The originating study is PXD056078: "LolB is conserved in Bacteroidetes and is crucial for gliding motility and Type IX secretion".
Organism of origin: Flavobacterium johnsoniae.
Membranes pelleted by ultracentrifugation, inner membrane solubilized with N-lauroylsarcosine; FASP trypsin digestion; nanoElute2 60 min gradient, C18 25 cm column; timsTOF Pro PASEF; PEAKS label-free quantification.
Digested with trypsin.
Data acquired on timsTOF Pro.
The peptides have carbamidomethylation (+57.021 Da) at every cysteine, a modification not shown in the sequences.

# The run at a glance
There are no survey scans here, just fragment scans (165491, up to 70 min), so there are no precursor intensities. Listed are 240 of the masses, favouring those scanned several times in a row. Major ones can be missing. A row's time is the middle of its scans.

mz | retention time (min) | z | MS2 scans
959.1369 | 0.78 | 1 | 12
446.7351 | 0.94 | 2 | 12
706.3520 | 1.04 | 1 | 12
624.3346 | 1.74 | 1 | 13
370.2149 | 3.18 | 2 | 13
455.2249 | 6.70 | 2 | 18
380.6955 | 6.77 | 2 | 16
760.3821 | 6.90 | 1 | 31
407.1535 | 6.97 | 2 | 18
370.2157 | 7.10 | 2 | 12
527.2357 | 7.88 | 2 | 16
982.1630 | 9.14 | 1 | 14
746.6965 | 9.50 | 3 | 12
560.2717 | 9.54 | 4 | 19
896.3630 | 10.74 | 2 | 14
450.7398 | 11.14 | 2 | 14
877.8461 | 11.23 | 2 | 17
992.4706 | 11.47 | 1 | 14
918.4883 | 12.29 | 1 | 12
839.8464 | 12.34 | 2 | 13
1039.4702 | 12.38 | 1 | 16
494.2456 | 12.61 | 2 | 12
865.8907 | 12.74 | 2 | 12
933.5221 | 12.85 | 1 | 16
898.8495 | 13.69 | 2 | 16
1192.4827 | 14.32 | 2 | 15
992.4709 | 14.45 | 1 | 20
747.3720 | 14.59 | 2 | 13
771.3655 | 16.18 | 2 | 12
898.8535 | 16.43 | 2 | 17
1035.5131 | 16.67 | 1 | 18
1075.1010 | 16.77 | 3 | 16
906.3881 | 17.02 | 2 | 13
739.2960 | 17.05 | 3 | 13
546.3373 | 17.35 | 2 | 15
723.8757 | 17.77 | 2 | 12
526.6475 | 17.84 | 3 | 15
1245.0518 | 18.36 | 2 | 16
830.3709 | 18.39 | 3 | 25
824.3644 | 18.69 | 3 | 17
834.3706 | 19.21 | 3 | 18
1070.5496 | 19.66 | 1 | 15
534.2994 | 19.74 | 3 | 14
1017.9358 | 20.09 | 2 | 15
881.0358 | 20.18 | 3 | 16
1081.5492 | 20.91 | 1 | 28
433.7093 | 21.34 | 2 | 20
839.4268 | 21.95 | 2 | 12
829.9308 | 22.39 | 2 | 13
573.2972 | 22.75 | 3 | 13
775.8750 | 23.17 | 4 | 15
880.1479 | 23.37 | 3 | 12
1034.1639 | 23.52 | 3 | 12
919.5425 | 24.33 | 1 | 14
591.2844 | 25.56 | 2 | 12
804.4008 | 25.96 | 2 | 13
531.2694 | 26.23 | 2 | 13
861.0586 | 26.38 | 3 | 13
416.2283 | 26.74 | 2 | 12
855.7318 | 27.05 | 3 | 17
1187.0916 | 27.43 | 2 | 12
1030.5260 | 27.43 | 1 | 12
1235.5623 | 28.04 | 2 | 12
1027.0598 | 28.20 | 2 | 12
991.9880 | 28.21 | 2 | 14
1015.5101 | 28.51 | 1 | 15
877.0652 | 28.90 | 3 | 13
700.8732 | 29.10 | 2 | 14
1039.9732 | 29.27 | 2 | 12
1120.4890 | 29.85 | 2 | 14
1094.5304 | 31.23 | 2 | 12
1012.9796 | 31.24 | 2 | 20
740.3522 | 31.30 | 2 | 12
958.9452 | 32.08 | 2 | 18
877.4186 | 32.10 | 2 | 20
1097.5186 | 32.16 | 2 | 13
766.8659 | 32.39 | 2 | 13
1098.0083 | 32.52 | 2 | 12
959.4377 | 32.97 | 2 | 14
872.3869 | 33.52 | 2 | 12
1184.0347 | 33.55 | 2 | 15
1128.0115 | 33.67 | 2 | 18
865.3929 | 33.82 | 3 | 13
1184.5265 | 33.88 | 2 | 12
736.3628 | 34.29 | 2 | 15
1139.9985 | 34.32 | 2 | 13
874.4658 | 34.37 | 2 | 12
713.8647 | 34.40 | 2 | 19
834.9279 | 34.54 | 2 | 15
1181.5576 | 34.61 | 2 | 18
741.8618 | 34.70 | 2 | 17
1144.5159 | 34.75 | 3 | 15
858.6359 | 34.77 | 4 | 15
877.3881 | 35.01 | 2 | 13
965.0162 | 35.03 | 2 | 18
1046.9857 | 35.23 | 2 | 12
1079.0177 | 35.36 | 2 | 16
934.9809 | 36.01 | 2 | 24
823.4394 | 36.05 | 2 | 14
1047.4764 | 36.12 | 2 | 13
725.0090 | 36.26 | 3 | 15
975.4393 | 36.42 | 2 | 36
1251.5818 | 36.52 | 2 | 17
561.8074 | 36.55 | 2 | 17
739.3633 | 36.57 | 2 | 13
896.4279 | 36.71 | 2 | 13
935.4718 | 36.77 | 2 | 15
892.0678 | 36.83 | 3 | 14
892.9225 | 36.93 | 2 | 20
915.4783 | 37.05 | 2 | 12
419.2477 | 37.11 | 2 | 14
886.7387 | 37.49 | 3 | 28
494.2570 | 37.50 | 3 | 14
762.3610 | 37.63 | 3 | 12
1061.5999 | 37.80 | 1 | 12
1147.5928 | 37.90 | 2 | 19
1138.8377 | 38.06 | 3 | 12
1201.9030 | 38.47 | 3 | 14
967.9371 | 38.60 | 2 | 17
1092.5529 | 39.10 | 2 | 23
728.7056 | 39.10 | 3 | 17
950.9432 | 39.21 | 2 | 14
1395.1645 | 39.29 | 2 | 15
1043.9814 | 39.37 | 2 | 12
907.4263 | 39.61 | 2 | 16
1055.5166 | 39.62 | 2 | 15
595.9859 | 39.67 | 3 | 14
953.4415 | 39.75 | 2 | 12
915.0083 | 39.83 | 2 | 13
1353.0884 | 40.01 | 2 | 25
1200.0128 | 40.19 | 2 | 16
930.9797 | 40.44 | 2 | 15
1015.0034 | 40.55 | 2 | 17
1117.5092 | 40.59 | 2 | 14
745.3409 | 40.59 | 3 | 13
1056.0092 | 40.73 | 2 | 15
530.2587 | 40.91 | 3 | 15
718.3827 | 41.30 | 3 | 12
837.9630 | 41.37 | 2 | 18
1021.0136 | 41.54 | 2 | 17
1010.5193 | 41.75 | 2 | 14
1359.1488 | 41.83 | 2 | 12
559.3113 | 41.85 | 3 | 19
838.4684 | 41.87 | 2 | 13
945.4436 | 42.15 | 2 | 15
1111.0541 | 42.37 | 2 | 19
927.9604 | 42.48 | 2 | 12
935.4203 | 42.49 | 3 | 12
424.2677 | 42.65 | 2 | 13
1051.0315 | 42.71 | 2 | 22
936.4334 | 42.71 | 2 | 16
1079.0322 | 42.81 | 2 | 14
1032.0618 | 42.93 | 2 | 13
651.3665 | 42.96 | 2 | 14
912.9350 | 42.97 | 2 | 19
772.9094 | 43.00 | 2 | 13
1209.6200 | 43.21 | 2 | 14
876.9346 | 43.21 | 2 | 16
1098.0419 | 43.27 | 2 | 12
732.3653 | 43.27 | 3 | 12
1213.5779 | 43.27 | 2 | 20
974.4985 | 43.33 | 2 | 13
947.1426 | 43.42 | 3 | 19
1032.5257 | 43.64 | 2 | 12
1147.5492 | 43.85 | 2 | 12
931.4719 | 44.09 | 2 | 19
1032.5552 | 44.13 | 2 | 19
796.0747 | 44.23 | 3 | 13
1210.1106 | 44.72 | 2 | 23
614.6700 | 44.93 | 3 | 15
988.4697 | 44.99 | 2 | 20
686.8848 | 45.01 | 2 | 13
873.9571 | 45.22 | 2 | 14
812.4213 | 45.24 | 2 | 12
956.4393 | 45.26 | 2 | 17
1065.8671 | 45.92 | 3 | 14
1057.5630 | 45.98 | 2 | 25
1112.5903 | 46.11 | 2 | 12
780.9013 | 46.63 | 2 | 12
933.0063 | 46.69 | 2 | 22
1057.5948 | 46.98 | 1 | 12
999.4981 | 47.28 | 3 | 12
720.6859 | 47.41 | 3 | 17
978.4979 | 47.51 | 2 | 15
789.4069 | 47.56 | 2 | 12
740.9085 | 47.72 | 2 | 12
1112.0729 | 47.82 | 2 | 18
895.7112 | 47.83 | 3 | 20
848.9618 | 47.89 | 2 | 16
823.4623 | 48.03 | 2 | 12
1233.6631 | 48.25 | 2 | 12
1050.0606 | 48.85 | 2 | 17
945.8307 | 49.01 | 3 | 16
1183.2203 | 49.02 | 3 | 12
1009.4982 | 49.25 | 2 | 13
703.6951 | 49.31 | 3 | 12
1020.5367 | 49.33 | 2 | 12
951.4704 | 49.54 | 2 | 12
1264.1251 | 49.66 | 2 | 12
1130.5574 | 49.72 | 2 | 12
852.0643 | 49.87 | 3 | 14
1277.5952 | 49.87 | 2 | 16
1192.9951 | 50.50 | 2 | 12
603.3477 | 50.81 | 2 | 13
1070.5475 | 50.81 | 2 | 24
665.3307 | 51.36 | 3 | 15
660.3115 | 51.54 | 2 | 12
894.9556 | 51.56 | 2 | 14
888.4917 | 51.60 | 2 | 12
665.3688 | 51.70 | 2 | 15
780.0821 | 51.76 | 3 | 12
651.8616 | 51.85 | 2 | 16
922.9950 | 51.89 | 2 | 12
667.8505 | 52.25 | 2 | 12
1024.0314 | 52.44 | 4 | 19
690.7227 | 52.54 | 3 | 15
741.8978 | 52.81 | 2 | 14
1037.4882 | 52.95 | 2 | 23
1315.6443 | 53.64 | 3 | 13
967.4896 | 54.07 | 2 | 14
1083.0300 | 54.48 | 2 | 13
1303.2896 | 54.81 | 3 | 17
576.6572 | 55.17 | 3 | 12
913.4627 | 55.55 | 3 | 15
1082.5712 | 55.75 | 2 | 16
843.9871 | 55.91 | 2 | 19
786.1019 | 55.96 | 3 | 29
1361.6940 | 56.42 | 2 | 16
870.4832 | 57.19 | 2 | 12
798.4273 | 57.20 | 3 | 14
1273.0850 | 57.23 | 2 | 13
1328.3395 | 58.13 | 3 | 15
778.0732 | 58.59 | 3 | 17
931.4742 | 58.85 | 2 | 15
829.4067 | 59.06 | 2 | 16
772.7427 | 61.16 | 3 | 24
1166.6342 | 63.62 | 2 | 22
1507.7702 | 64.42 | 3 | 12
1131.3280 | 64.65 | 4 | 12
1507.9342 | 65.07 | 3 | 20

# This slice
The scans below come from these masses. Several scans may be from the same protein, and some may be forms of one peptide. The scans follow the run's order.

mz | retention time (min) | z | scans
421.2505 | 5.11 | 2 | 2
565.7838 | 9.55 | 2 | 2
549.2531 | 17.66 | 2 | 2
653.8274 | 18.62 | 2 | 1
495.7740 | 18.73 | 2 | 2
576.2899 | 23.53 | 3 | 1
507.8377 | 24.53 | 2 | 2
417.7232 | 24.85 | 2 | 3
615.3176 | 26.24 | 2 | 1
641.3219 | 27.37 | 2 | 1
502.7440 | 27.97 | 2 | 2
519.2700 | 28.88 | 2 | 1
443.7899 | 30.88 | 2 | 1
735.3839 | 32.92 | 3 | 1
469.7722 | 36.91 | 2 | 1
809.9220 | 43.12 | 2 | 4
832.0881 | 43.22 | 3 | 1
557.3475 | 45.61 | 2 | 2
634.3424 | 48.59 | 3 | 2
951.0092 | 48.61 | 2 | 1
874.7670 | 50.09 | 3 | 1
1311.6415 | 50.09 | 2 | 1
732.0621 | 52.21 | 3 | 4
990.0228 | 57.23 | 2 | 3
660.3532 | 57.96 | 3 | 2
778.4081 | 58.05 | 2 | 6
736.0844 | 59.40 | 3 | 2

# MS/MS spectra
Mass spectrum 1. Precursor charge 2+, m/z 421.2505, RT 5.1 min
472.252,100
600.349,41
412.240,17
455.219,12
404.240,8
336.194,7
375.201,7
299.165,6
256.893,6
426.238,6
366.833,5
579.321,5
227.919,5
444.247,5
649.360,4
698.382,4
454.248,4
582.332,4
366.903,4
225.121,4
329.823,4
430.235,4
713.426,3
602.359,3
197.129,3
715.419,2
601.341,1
Ions assigned:
375.201 → y3
472.252 → y4
600.349 → y5
713.426 → y6
454.248 → y4-18
455.219 → y4-17
582.332 → y5-18
225.121 → b2-17
579.321 → b5-17
649.360 → b6-18
412.240 → precursor-18^2
426.238 → int(KPEA)
Best match: QLKPEAR
Chance of being right: 0.98

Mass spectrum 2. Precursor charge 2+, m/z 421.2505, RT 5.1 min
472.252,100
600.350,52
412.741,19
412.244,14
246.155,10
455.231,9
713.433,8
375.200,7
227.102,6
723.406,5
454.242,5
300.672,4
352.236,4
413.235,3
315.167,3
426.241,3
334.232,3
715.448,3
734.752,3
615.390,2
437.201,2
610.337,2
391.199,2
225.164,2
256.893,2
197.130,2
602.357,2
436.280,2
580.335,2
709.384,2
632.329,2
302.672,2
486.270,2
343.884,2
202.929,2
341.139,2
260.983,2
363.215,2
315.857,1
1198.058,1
The same precursor as scan 1 and at about the same time. Shared peaks include scan 1's y3, y4, y5 and y6.
Ions assigned:
246.155 → y2
375.200 → y3
472.252 → y4
600.350 → y5
300.672 → y5^2
713.433 → y6
454.242 → y4-18
455.231 → y4-17
352.236 → b3-18
412.244 → precursor-18^2
412.741 → precursor-17^2
227.102 → int(PE)
Best match: QLKPEAR
Chance of being right: 0.99

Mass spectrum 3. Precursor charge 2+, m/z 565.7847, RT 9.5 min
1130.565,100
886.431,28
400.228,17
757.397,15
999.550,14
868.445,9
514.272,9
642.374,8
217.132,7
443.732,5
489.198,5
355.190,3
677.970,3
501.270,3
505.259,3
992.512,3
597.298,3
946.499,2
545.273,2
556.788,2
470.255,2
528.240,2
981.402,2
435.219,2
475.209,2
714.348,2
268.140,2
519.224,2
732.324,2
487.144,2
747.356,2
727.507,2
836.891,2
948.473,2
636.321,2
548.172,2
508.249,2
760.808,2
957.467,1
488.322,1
Ions assigned:
400.228 → y3
514.272 → y4
642.374 → y5
757.397 → y6
886.431 → y7
489.198 → b4
556.788 → precursor-18^2
1130.565 → precursor
Best match: MIEDKNPQR
Chance of being right: 0.99

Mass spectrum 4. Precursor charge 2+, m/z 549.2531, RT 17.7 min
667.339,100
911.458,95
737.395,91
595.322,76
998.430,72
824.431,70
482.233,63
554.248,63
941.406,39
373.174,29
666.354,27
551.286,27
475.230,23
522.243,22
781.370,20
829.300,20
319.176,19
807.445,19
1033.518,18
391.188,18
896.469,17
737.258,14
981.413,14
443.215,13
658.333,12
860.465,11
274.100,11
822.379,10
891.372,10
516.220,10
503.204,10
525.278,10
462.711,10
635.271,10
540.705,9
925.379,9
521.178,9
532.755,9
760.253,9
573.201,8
Ions assigned:
391.188 → y3
554.248 → y4
667.339 → y5
781.370 → y6
941.406 → y7
998.430 → y8
373.174 → y3-18
981.413 → y8-17
Best match: VGCNLYEDK
Chance of being right: 0.99
Likely co-fragmented peptide: DASSAAIYGSR (2+, m/z 549.27): y3 319.176, y5 595.322, y7 737.395, y8 824.431, y9 911.458

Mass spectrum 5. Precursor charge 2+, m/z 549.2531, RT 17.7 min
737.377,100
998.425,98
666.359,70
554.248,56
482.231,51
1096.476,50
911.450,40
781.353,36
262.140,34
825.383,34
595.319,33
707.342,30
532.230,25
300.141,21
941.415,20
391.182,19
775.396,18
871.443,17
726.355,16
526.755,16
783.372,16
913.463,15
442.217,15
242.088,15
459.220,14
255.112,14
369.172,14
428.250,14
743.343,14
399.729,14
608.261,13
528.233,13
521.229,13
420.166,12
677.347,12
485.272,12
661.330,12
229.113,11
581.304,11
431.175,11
The same precursor as scan 4 and at about the same time. Recurring here: scan 4's y3, y4, y7 and y8.
Ions assigned:
262.140 → y2
391.182 → y3
554.248 → y4
941.415 → y7
998.425 → y8
431.175 → b4
521.229 → int(LYED)
Best match: VGCNLYEDK
Chance of being right: 0.99

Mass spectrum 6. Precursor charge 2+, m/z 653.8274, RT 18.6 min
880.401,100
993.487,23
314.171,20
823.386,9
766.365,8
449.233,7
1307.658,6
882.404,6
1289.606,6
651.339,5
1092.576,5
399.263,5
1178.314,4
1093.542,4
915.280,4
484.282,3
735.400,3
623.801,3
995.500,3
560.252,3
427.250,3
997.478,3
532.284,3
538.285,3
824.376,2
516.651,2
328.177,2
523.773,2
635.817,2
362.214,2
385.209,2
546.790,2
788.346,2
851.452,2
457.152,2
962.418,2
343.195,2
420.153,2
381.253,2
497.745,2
Ions assigned:
449.233 → y4
651.339 → y6
766.365 → y7
823.386 → y8
880.401 → y9
993.487 → y10
1092.576 → y11
546.790 → y11^2
314.171 → b3
427.250 → b4
484.282 → b5
532.284 → y5-18
399.263 → a4
385.209 → int(DVIG)
Best match: VDVIGGDTTSSQK
Chance of being right: 0.99

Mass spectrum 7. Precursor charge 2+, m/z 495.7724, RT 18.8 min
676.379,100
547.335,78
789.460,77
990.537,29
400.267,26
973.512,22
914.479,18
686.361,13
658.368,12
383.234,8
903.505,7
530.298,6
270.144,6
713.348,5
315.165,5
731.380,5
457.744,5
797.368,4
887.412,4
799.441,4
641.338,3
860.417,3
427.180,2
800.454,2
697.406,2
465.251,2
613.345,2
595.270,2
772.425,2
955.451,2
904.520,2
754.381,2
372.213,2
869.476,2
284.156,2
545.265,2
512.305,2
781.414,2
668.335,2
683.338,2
Ions assigned:
400.267 → y3
547.335 → y4
676.379 → y5
789.460 → y6
903.505 → y7
315.165 → b3
658.368 → y5-18
427.180 → b4-17
990.537 → precursor
Best match: SNIEFPKR
Chance of being right: 0.99

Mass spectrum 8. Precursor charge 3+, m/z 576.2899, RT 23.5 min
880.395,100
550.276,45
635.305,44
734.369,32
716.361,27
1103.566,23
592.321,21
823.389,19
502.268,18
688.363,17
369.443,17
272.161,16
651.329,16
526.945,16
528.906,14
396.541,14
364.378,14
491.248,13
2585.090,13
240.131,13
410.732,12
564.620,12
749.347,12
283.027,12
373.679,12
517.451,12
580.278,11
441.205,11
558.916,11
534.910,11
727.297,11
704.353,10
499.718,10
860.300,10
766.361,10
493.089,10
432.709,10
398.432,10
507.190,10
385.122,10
Compared with scan 6, the neutral mass is about 420.21 Da heavier. The peaks in common include that scan's y6, y7, y8 and y9. Moved by the same mass: scan 6's b3 to 734.369 (b6 here).
Ions assigned:
550.276 → y5
651.329 → y6
766.361 → y7
823.389 → y8
880.395 → y9
635.305 → b5
734.369 → b6
502.268 → b4-18
716.361 → b6-18
580.278 → b11-18^2
Best match: EYKVDVIGGDTTSSQK
Chance of being right: 0.90

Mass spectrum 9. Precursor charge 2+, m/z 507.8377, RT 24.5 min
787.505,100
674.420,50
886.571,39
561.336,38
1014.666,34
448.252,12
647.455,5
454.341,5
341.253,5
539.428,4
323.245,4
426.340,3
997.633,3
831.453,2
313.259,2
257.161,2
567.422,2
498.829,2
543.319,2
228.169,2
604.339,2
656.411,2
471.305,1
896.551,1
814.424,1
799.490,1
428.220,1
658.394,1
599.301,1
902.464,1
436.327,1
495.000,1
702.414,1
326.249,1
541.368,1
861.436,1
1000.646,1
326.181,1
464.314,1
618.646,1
Ions assigned:
448.252 → y4
561.336 → y5
674.420 → y6
787.505 → y7
886.571 → y8
228.169 → b2
341.253 → b3
454.341 → b4
567.422 → b5
257.161 → y2-17
543.319 → y5-18
656.411 → y6-18
323.245 → b3-18
436.327 → b4-18
313.259 → a3
539.428 → a5
498.829 → precursor-18^2
1014.666 → precursor
Best match: KVIIISSVR
Chance of being right: 0.99

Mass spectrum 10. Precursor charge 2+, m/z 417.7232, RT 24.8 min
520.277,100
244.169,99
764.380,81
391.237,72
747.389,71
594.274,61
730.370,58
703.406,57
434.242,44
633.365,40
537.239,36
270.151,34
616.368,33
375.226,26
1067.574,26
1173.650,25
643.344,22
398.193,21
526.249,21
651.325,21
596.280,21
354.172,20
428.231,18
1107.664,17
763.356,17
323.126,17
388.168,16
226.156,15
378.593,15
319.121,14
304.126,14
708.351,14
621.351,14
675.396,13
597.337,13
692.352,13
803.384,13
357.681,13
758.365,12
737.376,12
Relative to scan 7, the neutral mass is about 156.10 Da lighter. Moved by the same mass: that scan's y3 to 244.169 (y2 here), y4 to 391.237 (y3 here), y5 to 520.277 (y4 here), y6 to 633.365 (y5 here), y7 to 747.389 (y6 here).
Ions assigned:
244.169 → y2
391.237 → y3
520.277 → y4
633.365 → y5
747.389 → y6
226.156 → y2-18
730.370 → y6-17
Best match: SNIEFPK
Chance of being right: 0.90

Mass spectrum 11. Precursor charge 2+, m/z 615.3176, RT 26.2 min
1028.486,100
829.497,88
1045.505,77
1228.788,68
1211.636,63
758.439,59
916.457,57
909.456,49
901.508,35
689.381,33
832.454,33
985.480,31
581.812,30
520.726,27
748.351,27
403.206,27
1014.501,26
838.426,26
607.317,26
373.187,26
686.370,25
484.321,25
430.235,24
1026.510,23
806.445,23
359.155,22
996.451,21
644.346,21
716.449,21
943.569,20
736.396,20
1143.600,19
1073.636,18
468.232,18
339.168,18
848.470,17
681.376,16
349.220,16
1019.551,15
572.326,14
Ions assigned:
572.326 → y4
686.370 → y5
916.457 → y7
1045.505 → y8
1028.486 → y8-17
Best match: ALETENLHFR
Chance of being right: 0.90

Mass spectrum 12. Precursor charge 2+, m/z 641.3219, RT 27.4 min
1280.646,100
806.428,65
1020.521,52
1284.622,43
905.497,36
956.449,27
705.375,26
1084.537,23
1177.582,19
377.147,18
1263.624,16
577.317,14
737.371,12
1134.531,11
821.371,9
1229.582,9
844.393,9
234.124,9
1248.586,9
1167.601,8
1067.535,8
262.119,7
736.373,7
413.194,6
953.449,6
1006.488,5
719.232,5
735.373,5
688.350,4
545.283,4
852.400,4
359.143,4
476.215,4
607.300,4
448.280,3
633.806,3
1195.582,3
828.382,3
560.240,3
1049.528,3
Ions assigned:
448.280 → y4
577.317 → y5
705.375 → y6
806.428 → y7
905.497 → y8
1020.521 → y9
1167.601 → y10
262.119 → b2
377.147 → b3
476.215 → b4
688.350 → y6-17
560.240 → b5-17
234.124 → a2
Best match: NFDVTQESTLK
Chance of being right: 0.99

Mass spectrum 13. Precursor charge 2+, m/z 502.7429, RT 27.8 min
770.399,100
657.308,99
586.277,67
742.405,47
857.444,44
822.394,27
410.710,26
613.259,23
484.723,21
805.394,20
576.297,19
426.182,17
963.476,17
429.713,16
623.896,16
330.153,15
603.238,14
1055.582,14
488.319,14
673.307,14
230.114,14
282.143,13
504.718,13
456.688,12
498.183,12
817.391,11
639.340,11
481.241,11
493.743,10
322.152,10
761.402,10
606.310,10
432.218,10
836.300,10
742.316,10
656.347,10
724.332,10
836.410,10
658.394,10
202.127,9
Ions assigned:
586.277 → b5
657.308 → b6
770.399 → b7
493.743 → precursor-18^2
Best match: ARGWDALSE
Chance of being right: 0.90

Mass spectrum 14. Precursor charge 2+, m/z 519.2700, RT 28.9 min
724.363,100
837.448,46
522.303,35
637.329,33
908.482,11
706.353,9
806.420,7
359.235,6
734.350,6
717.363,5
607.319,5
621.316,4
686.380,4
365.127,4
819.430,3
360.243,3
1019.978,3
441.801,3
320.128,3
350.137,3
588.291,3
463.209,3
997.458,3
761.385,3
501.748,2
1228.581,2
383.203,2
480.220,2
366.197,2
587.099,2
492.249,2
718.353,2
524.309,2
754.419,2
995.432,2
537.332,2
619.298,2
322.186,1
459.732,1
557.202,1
Ions assigned:
359.235 → y3
522.303 → y4
637.329 → y5
724.363 → y6
837.448 → y7
908.482 → y8
706.353 → y6-18
819.430 → y7-18
350.137 → int(DYA)
Best match: EALSDYALR
Chance of being right: 0.99

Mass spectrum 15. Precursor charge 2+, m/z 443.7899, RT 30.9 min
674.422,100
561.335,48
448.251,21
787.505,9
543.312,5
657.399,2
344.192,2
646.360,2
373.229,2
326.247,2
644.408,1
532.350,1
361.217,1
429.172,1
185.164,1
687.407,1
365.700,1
Relative to scan 9, the neutral mass is about 128.10 Da lighter. The peaks in common include that scan's y4, y5, y6 and y7. Moved by the same mass: that scan's b4 to 326.247 (b3 here).
Ions assigned:
361.217 → y3
448.251 → y4
561.335 → y5
674.422 → y6
787.505 → y7
326.247 → b3
344.192 → y3-17
657.399 → y6-17
185.164 → a2
Best match: VIIISSVR
Chance of being right: 0.99

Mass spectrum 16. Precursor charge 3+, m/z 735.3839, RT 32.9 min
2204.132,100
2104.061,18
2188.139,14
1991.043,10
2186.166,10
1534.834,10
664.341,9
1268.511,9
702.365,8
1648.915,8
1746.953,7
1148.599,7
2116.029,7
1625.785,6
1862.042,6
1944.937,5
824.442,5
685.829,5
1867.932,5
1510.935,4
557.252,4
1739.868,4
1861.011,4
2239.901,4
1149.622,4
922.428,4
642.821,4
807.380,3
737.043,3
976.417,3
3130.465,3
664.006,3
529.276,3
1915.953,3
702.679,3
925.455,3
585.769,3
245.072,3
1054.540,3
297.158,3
Ions assigned:
642.821 → y11^2
824.442 → y14^2
1746.953 → y15
1861.011 → y16
557.252 → b5
529.276 → b9^2
1944.937 → b17
2204.132 → precursor
Best match: VDENVIHIHGDKDEVFPIK
Chance of being right: 0.90

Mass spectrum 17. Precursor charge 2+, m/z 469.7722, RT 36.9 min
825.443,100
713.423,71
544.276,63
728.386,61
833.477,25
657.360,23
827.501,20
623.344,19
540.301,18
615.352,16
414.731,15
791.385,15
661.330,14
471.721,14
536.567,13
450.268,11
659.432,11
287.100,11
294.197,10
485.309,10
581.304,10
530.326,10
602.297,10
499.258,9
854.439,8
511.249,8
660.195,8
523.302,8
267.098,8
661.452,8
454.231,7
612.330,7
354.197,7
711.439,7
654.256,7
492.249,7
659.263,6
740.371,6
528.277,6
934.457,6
Ions assigned:
544.276 → y4
657.360 → y5
728.386 → y6
825.443 → y7
Best match: LPAIYSFK
Chance of being right: 0.99

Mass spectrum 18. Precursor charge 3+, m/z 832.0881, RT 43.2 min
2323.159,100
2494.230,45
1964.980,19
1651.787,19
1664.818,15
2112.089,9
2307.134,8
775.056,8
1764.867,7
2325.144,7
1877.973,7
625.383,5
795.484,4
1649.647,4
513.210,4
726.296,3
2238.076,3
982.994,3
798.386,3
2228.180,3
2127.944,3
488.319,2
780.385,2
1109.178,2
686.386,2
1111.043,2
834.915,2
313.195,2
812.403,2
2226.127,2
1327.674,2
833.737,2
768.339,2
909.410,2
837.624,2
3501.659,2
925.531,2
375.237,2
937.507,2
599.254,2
Ions assigned:
375.237 → y3
488.319 → y4
625.383 → y5
313.195 → y5^2
795.484 → y7
1651.787 → y15
1764.867 → y16
1877.973 → y17
1964.980 → y18
982.994 → y18^2
2112.089 → y19
2226.127 → y20
2323.159 → y21
775.056 → y21^3
513.210 → b5-17
599.254 → b6-18
2494.230 → precursor
Best match: GNPNFSIIGHMADESEGIHLVTR
Chance of being right: 0.90

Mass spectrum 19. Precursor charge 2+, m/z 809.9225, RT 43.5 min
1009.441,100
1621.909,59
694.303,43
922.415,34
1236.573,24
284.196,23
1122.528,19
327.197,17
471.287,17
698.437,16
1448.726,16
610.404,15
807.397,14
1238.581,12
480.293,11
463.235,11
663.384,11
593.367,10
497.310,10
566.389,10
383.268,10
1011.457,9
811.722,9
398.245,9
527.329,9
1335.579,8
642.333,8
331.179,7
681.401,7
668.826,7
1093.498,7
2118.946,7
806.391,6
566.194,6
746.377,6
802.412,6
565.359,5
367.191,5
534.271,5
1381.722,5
Ions assigned:
463.235 → y4
534.271 → y5
694.303 → y6
807.397 → y7
922.415 → y8
1009.441 → y9
1122.528 → y10
1236.573 → y11
1448.726 → y13
284.196 → b3
383.268 → b4
497.310 → b5
593.367 → b6-17
Best match: AVIVNLSDICAMNAK
Chance of being right: 0.99

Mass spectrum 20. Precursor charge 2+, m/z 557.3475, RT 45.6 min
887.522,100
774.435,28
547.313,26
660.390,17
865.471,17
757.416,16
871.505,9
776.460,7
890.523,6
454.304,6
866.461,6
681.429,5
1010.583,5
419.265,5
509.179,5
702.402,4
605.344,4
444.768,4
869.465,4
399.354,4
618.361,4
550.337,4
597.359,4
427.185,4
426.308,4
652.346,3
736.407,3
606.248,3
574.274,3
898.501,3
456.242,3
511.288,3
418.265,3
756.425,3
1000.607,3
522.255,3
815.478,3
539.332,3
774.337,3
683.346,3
Ions assigned:
418.265 → y4
547.313 → y5
660.390 → y6
774.435 → y7
887.522 → y8
1000.607 → y9
454.304 → b4
756.425 → y7-18
757.416 → y7-17
426.308 → a4
Best match: LILNIESLAK
Chance of being right: 0.99

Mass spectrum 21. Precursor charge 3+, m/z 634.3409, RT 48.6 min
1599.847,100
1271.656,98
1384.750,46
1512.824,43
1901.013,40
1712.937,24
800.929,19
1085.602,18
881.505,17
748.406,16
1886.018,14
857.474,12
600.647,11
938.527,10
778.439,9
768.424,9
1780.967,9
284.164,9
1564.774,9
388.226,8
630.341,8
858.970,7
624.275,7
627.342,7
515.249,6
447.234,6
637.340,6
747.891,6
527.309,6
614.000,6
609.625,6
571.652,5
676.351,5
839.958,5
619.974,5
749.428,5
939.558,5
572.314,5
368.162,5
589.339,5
Ions assigned:
768.424 → y6
881.505 → y7
938.527 → y8
1085.602 → y9
1271.656 → y11
1384.750 → y12
1512.824 → y13
1599.847 → y14
1712.937 → y15
630.341 → b6
637.340 → y5-18
627.342 → y11-18^2
748.406 → y13-17^2
284.164 → b3-18
747.891 → b14-18^2
Best match: TSISQLGEFGLIEHLTR
Chance of being right: 0.99

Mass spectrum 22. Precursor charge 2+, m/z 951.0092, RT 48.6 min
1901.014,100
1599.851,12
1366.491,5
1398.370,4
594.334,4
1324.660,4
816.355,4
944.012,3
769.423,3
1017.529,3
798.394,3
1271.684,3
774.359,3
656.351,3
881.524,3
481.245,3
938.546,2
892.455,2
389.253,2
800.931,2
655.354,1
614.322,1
Same neutral mass as scan 21, at another charge and at about the same time. Recurring here: that scan's y7, y8, y11 and y14.
Ions assigned:
389.253 → y3
655.354 → y5
881.524 → y7
938.546 → y8
1271.684 → y11
1599.851 → y14
798.394 → b8-18
1901.014 → precursor
Best match: TSISQLGEFGLIEHLTR
Chance of being right: 0.90

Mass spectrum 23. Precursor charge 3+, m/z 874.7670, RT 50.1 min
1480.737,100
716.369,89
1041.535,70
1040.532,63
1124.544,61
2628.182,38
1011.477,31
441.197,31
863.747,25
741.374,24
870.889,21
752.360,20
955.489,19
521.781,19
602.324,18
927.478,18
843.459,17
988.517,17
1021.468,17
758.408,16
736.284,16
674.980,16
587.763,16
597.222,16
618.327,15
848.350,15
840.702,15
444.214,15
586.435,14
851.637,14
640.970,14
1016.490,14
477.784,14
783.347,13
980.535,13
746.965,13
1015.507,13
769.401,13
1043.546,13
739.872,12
Ions assigned:
1040.532 → y8
1480.737 → y12
1124.544 → y19^2
602.324 → b5
716.369 → b6
927.478 → b8
441.197 → int(PDLD)
1041.535 → y8 M+1
Best match: QVFQVNPNSQPDLDPYTYLVER
Chance of being right: 0.90

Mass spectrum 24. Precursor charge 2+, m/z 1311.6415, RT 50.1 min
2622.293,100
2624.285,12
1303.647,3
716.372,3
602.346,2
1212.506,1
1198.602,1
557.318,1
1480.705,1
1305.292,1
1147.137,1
Ions assigned:
1480.705 → y12
716.372 → b6
2622.293 → precursor
Best match: QVFQVNPNSQPDLDPYTYLVER
Chance of being right: 0.60

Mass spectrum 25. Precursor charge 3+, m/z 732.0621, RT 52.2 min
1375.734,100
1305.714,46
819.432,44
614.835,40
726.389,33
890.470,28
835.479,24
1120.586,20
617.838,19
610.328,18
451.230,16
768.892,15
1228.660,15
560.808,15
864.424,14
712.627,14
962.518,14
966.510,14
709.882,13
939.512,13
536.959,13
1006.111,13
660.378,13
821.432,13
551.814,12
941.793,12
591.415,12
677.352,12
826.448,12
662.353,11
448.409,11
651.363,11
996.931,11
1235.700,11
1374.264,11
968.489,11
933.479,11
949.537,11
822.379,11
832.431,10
Ions assigned:
451.230 → y3
819.432 → y7
890.470 → y8
1228.660 → y12
614.835 → y12^2
933.479 → y17^2
835.479 → b7
966.510 → b8
1120.586 → b10
1375.734 → b13
726.389 → precursor-17^3
Best match: SKIPVYFMPGLAASPAIFER
Chance of being right: 0.90

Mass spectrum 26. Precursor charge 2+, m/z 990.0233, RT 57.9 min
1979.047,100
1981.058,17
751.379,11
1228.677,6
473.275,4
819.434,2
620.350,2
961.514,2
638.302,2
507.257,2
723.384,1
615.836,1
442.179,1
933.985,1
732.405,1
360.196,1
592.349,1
Against scan 25, the neutral mass is about 215.13 Da lighter. Shared peaks include that scan's y7 and y12. Shifted by that mass: that scan's b7 to 620.350 (b5 here), b8 to 751.379 (b6 here).
Ions assigned:
732.405 → y6
819.434 → y7
961.514 → y9
1228.677 → y12
473.275 → b4
620.350 → b5
751.379 → b6
592.349 → a5
1979.047 → precursor
Best match: IPVYFMPGLAASPAIFER
Chance of being right: 0.90

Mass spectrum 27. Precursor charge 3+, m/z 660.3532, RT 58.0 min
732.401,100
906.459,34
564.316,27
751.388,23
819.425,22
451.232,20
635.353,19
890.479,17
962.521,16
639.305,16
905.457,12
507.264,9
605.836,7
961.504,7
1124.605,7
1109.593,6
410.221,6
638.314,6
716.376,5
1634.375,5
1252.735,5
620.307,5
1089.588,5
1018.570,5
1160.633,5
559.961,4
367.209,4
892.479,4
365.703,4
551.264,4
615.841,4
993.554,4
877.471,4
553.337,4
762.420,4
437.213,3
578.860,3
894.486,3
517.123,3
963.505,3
Same neutral mass as scan 26, at another charge and at about the same time. Recurring here: that scan's b6, y6, y7 and y9.
Ions assigned:
451.232 → y3
564.316 → y4
635.353 → y5
732.401 → y6
819.425 → y7
410.221 → y7^2
890.479 → y8
961.504 → y9
751.388 → b6
905.457 → b8
1089.588 → b10
1160.633 → b11
605.836 → y12-18^2
877.471 → a8
507.264 → int(PVYF)
Best match: IPVYFMPGLAASPAIFER
Chance of being right: 0.99

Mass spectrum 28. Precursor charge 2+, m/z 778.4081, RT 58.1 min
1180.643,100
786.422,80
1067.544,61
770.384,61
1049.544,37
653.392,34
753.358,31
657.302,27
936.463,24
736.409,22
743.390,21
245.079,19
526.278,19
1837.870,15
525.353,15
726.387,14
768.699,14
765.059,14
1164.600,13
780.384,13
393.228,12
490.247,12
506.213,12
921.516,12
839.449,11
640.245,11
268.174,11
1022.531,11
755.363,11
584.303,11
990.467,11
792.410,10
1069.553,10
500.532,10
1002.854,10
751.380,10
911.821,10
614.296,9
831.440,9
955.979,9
Ions assigned:
786.422 → y7
657.302 → b5
770.384 → b6
1067.544 → b9
1180.643 → b10
245.079 → y2-18
753.358 → b6-17
936.463 → b8-18
1049.544 → b9-18
653.392 → int(PSIILE)
Best match: WLNENLPSIILED
Chance of being right: 0.90

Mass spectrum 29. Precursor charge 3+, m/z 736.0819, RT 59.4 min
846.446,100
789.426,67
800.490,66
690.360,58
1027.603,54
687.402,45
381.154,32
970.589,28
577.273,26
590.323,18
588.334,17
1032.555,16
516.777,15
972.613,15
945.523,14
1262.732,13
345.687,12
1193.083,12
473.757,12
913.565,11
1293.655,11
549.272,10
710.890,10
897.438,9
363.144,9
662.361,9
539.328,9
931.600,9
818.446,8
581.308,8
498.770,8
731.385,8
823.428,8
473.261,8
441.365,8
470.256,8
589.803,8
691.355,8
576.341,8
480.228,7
Ions assigned:
588.334 → y5
687.402 → y6
800.490 → y7
913.565 → y8
970.589 → y9
1027.603 → y10
381.154 → b3
577.273 → b5
690.360 → b6
345.687 → b6^2
789.426 → b7
846.446 → b8
945.523 → b9
473.261 → b9^2
1032.555 → b10
516.777 → b10^2
590.323 → b11^2
1293.655 → b13
363.144 → b3-18
581.308 → b11-18^2
662.361 → a6
818.446 → a8
Best match: HENPVLVGVSFGGILVQEIAK
Chance of being right: 0.99

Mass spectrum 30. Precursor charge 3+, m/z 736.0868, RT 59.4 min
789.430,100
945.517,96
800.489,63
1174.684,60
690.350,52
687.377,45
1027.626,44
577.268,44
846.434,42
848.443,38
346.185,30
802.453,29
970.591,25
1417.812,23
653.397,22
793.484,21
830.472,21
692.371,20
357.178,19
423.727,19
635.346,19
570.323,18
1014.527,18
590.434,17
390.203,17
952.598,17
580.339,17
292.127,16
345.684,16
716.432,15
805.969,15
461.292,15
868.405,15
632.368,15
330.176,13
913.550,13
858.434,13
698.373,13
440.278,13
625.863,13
The same precursor as scan 29 and at about the same time. The peaks in common include scan 29's b6, b6^2, b7, b8, b9, y7, y9 and y10.
Ions assigned:
800.489 → y7
970.591 → y9
1027.626 → y10
1174.684 → y11
1417.812 → y14
913.550 → y18^2
577.268 → b5
690.350 → b6
345.684 → b6^2
789.430 → b7
846.434 → b8
423.727 → b8^2
945.517 → b9
570.323 → y5-18
952.598 → y9-18
1014.527 → b10-18
292.127 → int(SFG)
357.178 → int(VQE)
Best match: HENPVLVGVSFGGILVQEIAK
Chance of being right: 0.90

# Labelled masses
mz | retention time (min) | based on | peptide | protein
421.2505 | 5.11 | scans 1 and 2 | QLKPEAR | thiL
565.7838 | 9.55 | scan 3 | MIEDKNPQR | thiL
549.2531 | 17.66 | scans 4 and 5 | VGCNLYEDK | thiL
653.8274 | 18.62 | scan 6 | VDVIGGDTTSSQK | thiL
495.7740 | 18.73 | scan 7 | SNIEFPKR | Pimeloyl-ACP methyl ester carboxylesterase (A0A1M7DX26)
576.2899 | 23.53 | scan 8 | EYKVDVIGGDTTSSQK | thiL
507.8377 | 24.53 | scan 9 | KVIIISSVR | Pimeloyl-ACP methyl ester carboxylesterase (A0A1M7DX26)
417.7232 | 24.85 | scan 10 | SNIEFPK | Pimeloyl-ACP methyl ester carboxylesterase (A0A1M7DX26)
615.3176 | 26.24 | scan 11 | ALETENLHFR | Trans-aconitate 2-methyltransferase (A5FCX3)
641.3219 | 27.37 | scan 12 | NFDVTQESTLK | thiL
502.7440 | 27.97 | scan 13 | ARGWDALSE | thiL
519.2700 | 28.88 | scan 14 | EALSDYALR | Pimeloyl-ACP methyl ester carboxylesterase (A0A1M7DX26)
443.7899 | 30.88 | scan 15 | VIIISSVR | Pimeloyl-ACP methyl ester carboxylesterase (A0A1M7DX26)
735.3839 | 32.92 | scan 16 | VDENVIHIHGDKDEVFPIK | Pimeloyl-ACP methyl ester carboxylesterase (A0A1M7DX26)
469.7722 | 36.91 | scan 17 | LPAIYSFK | Trans-aconitate 2-methyltransferase (A5FCX3)
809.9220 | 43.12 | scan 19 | AVIVNLSDICAMNAK | thiL
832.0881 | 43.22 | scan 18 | GNPNFSIIGHMADESEGIHLVTR | thiL
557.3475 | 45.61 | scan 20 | LILNIESLAK | Pimeloyl-ACP methyl ester carboxylesterase (A0A1M7DX26)
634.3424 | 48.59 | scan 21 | TSISQLGEFGLIEHLTR | thiL
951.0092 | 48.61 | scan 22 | TSISQLGEFGLIEHLTR | thiL
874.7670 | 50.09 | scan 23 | QVFQVNPNSQPDLDPYTYLVER | thiL
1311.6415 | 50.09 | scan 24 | QVFQVNPNSQPDLDPYTYLVER (uncertain) | thiL, if the peptide is right
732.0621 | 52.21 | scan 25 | SKIPVYFMPGLAASPAIFER | Pimeloyl-ACP methyl ester carboxylesterase (A0A1M7DX26)
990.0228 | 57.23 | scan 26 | IPVYFMPGLAASPAIFER | Pimeloyl-ACP methyl ester carboxylesterase (A0A1M7DX26)
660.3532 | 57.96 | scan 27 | IPVYFMPGLAASPAIFER | Pimeloyl-ACP methyl ester carboxylesterase (A0A1M7DX26)
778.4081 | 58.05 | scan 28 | WLNENLPSIILED | Pimeloyl-ACP methyl ester carboxylesterase (A0A1M7DX26)
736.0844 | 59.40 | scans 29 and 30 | HENPVLVGVSFGGILVQEIAK | Pimeloyl-ACP methyl ester carboxylesterase (A0A1M7DX26)

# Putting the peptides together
- Scans 1, 2, 3, 4, 5, 6, 8, 12, 13, 18, 19, 21, 22 and 23: 11 peptides of Thiamine-monophosphate kinase (thiL, A5FLT7). These scans cover residues 1-37, 80-94, 126-141, 191-219, 256-264, 309-331 and 340-348 of its 348 residues. Scan 24 may belong here too.
- Scans 7, 9, 10, 14, 15, 16, 20, 25, 26, 27, 28, 29 and 30: 11 peptides of Pimeloyl-ACP methyl ester carboxylesterase (SAMN05444388_10383, A0A1M7DX26). These scans cover residues 2-21, 43-51, 58-78, 84-100, 117-126, 167-185 and 207-219 of its 219 residues.
- Scans 11 and 17: 2 peptides of Trans-aconitate 2-methyltransferase (Fjoh_3939, A5FCX3). These scans cover residues 72-81 and 239-246 of its 255 residues.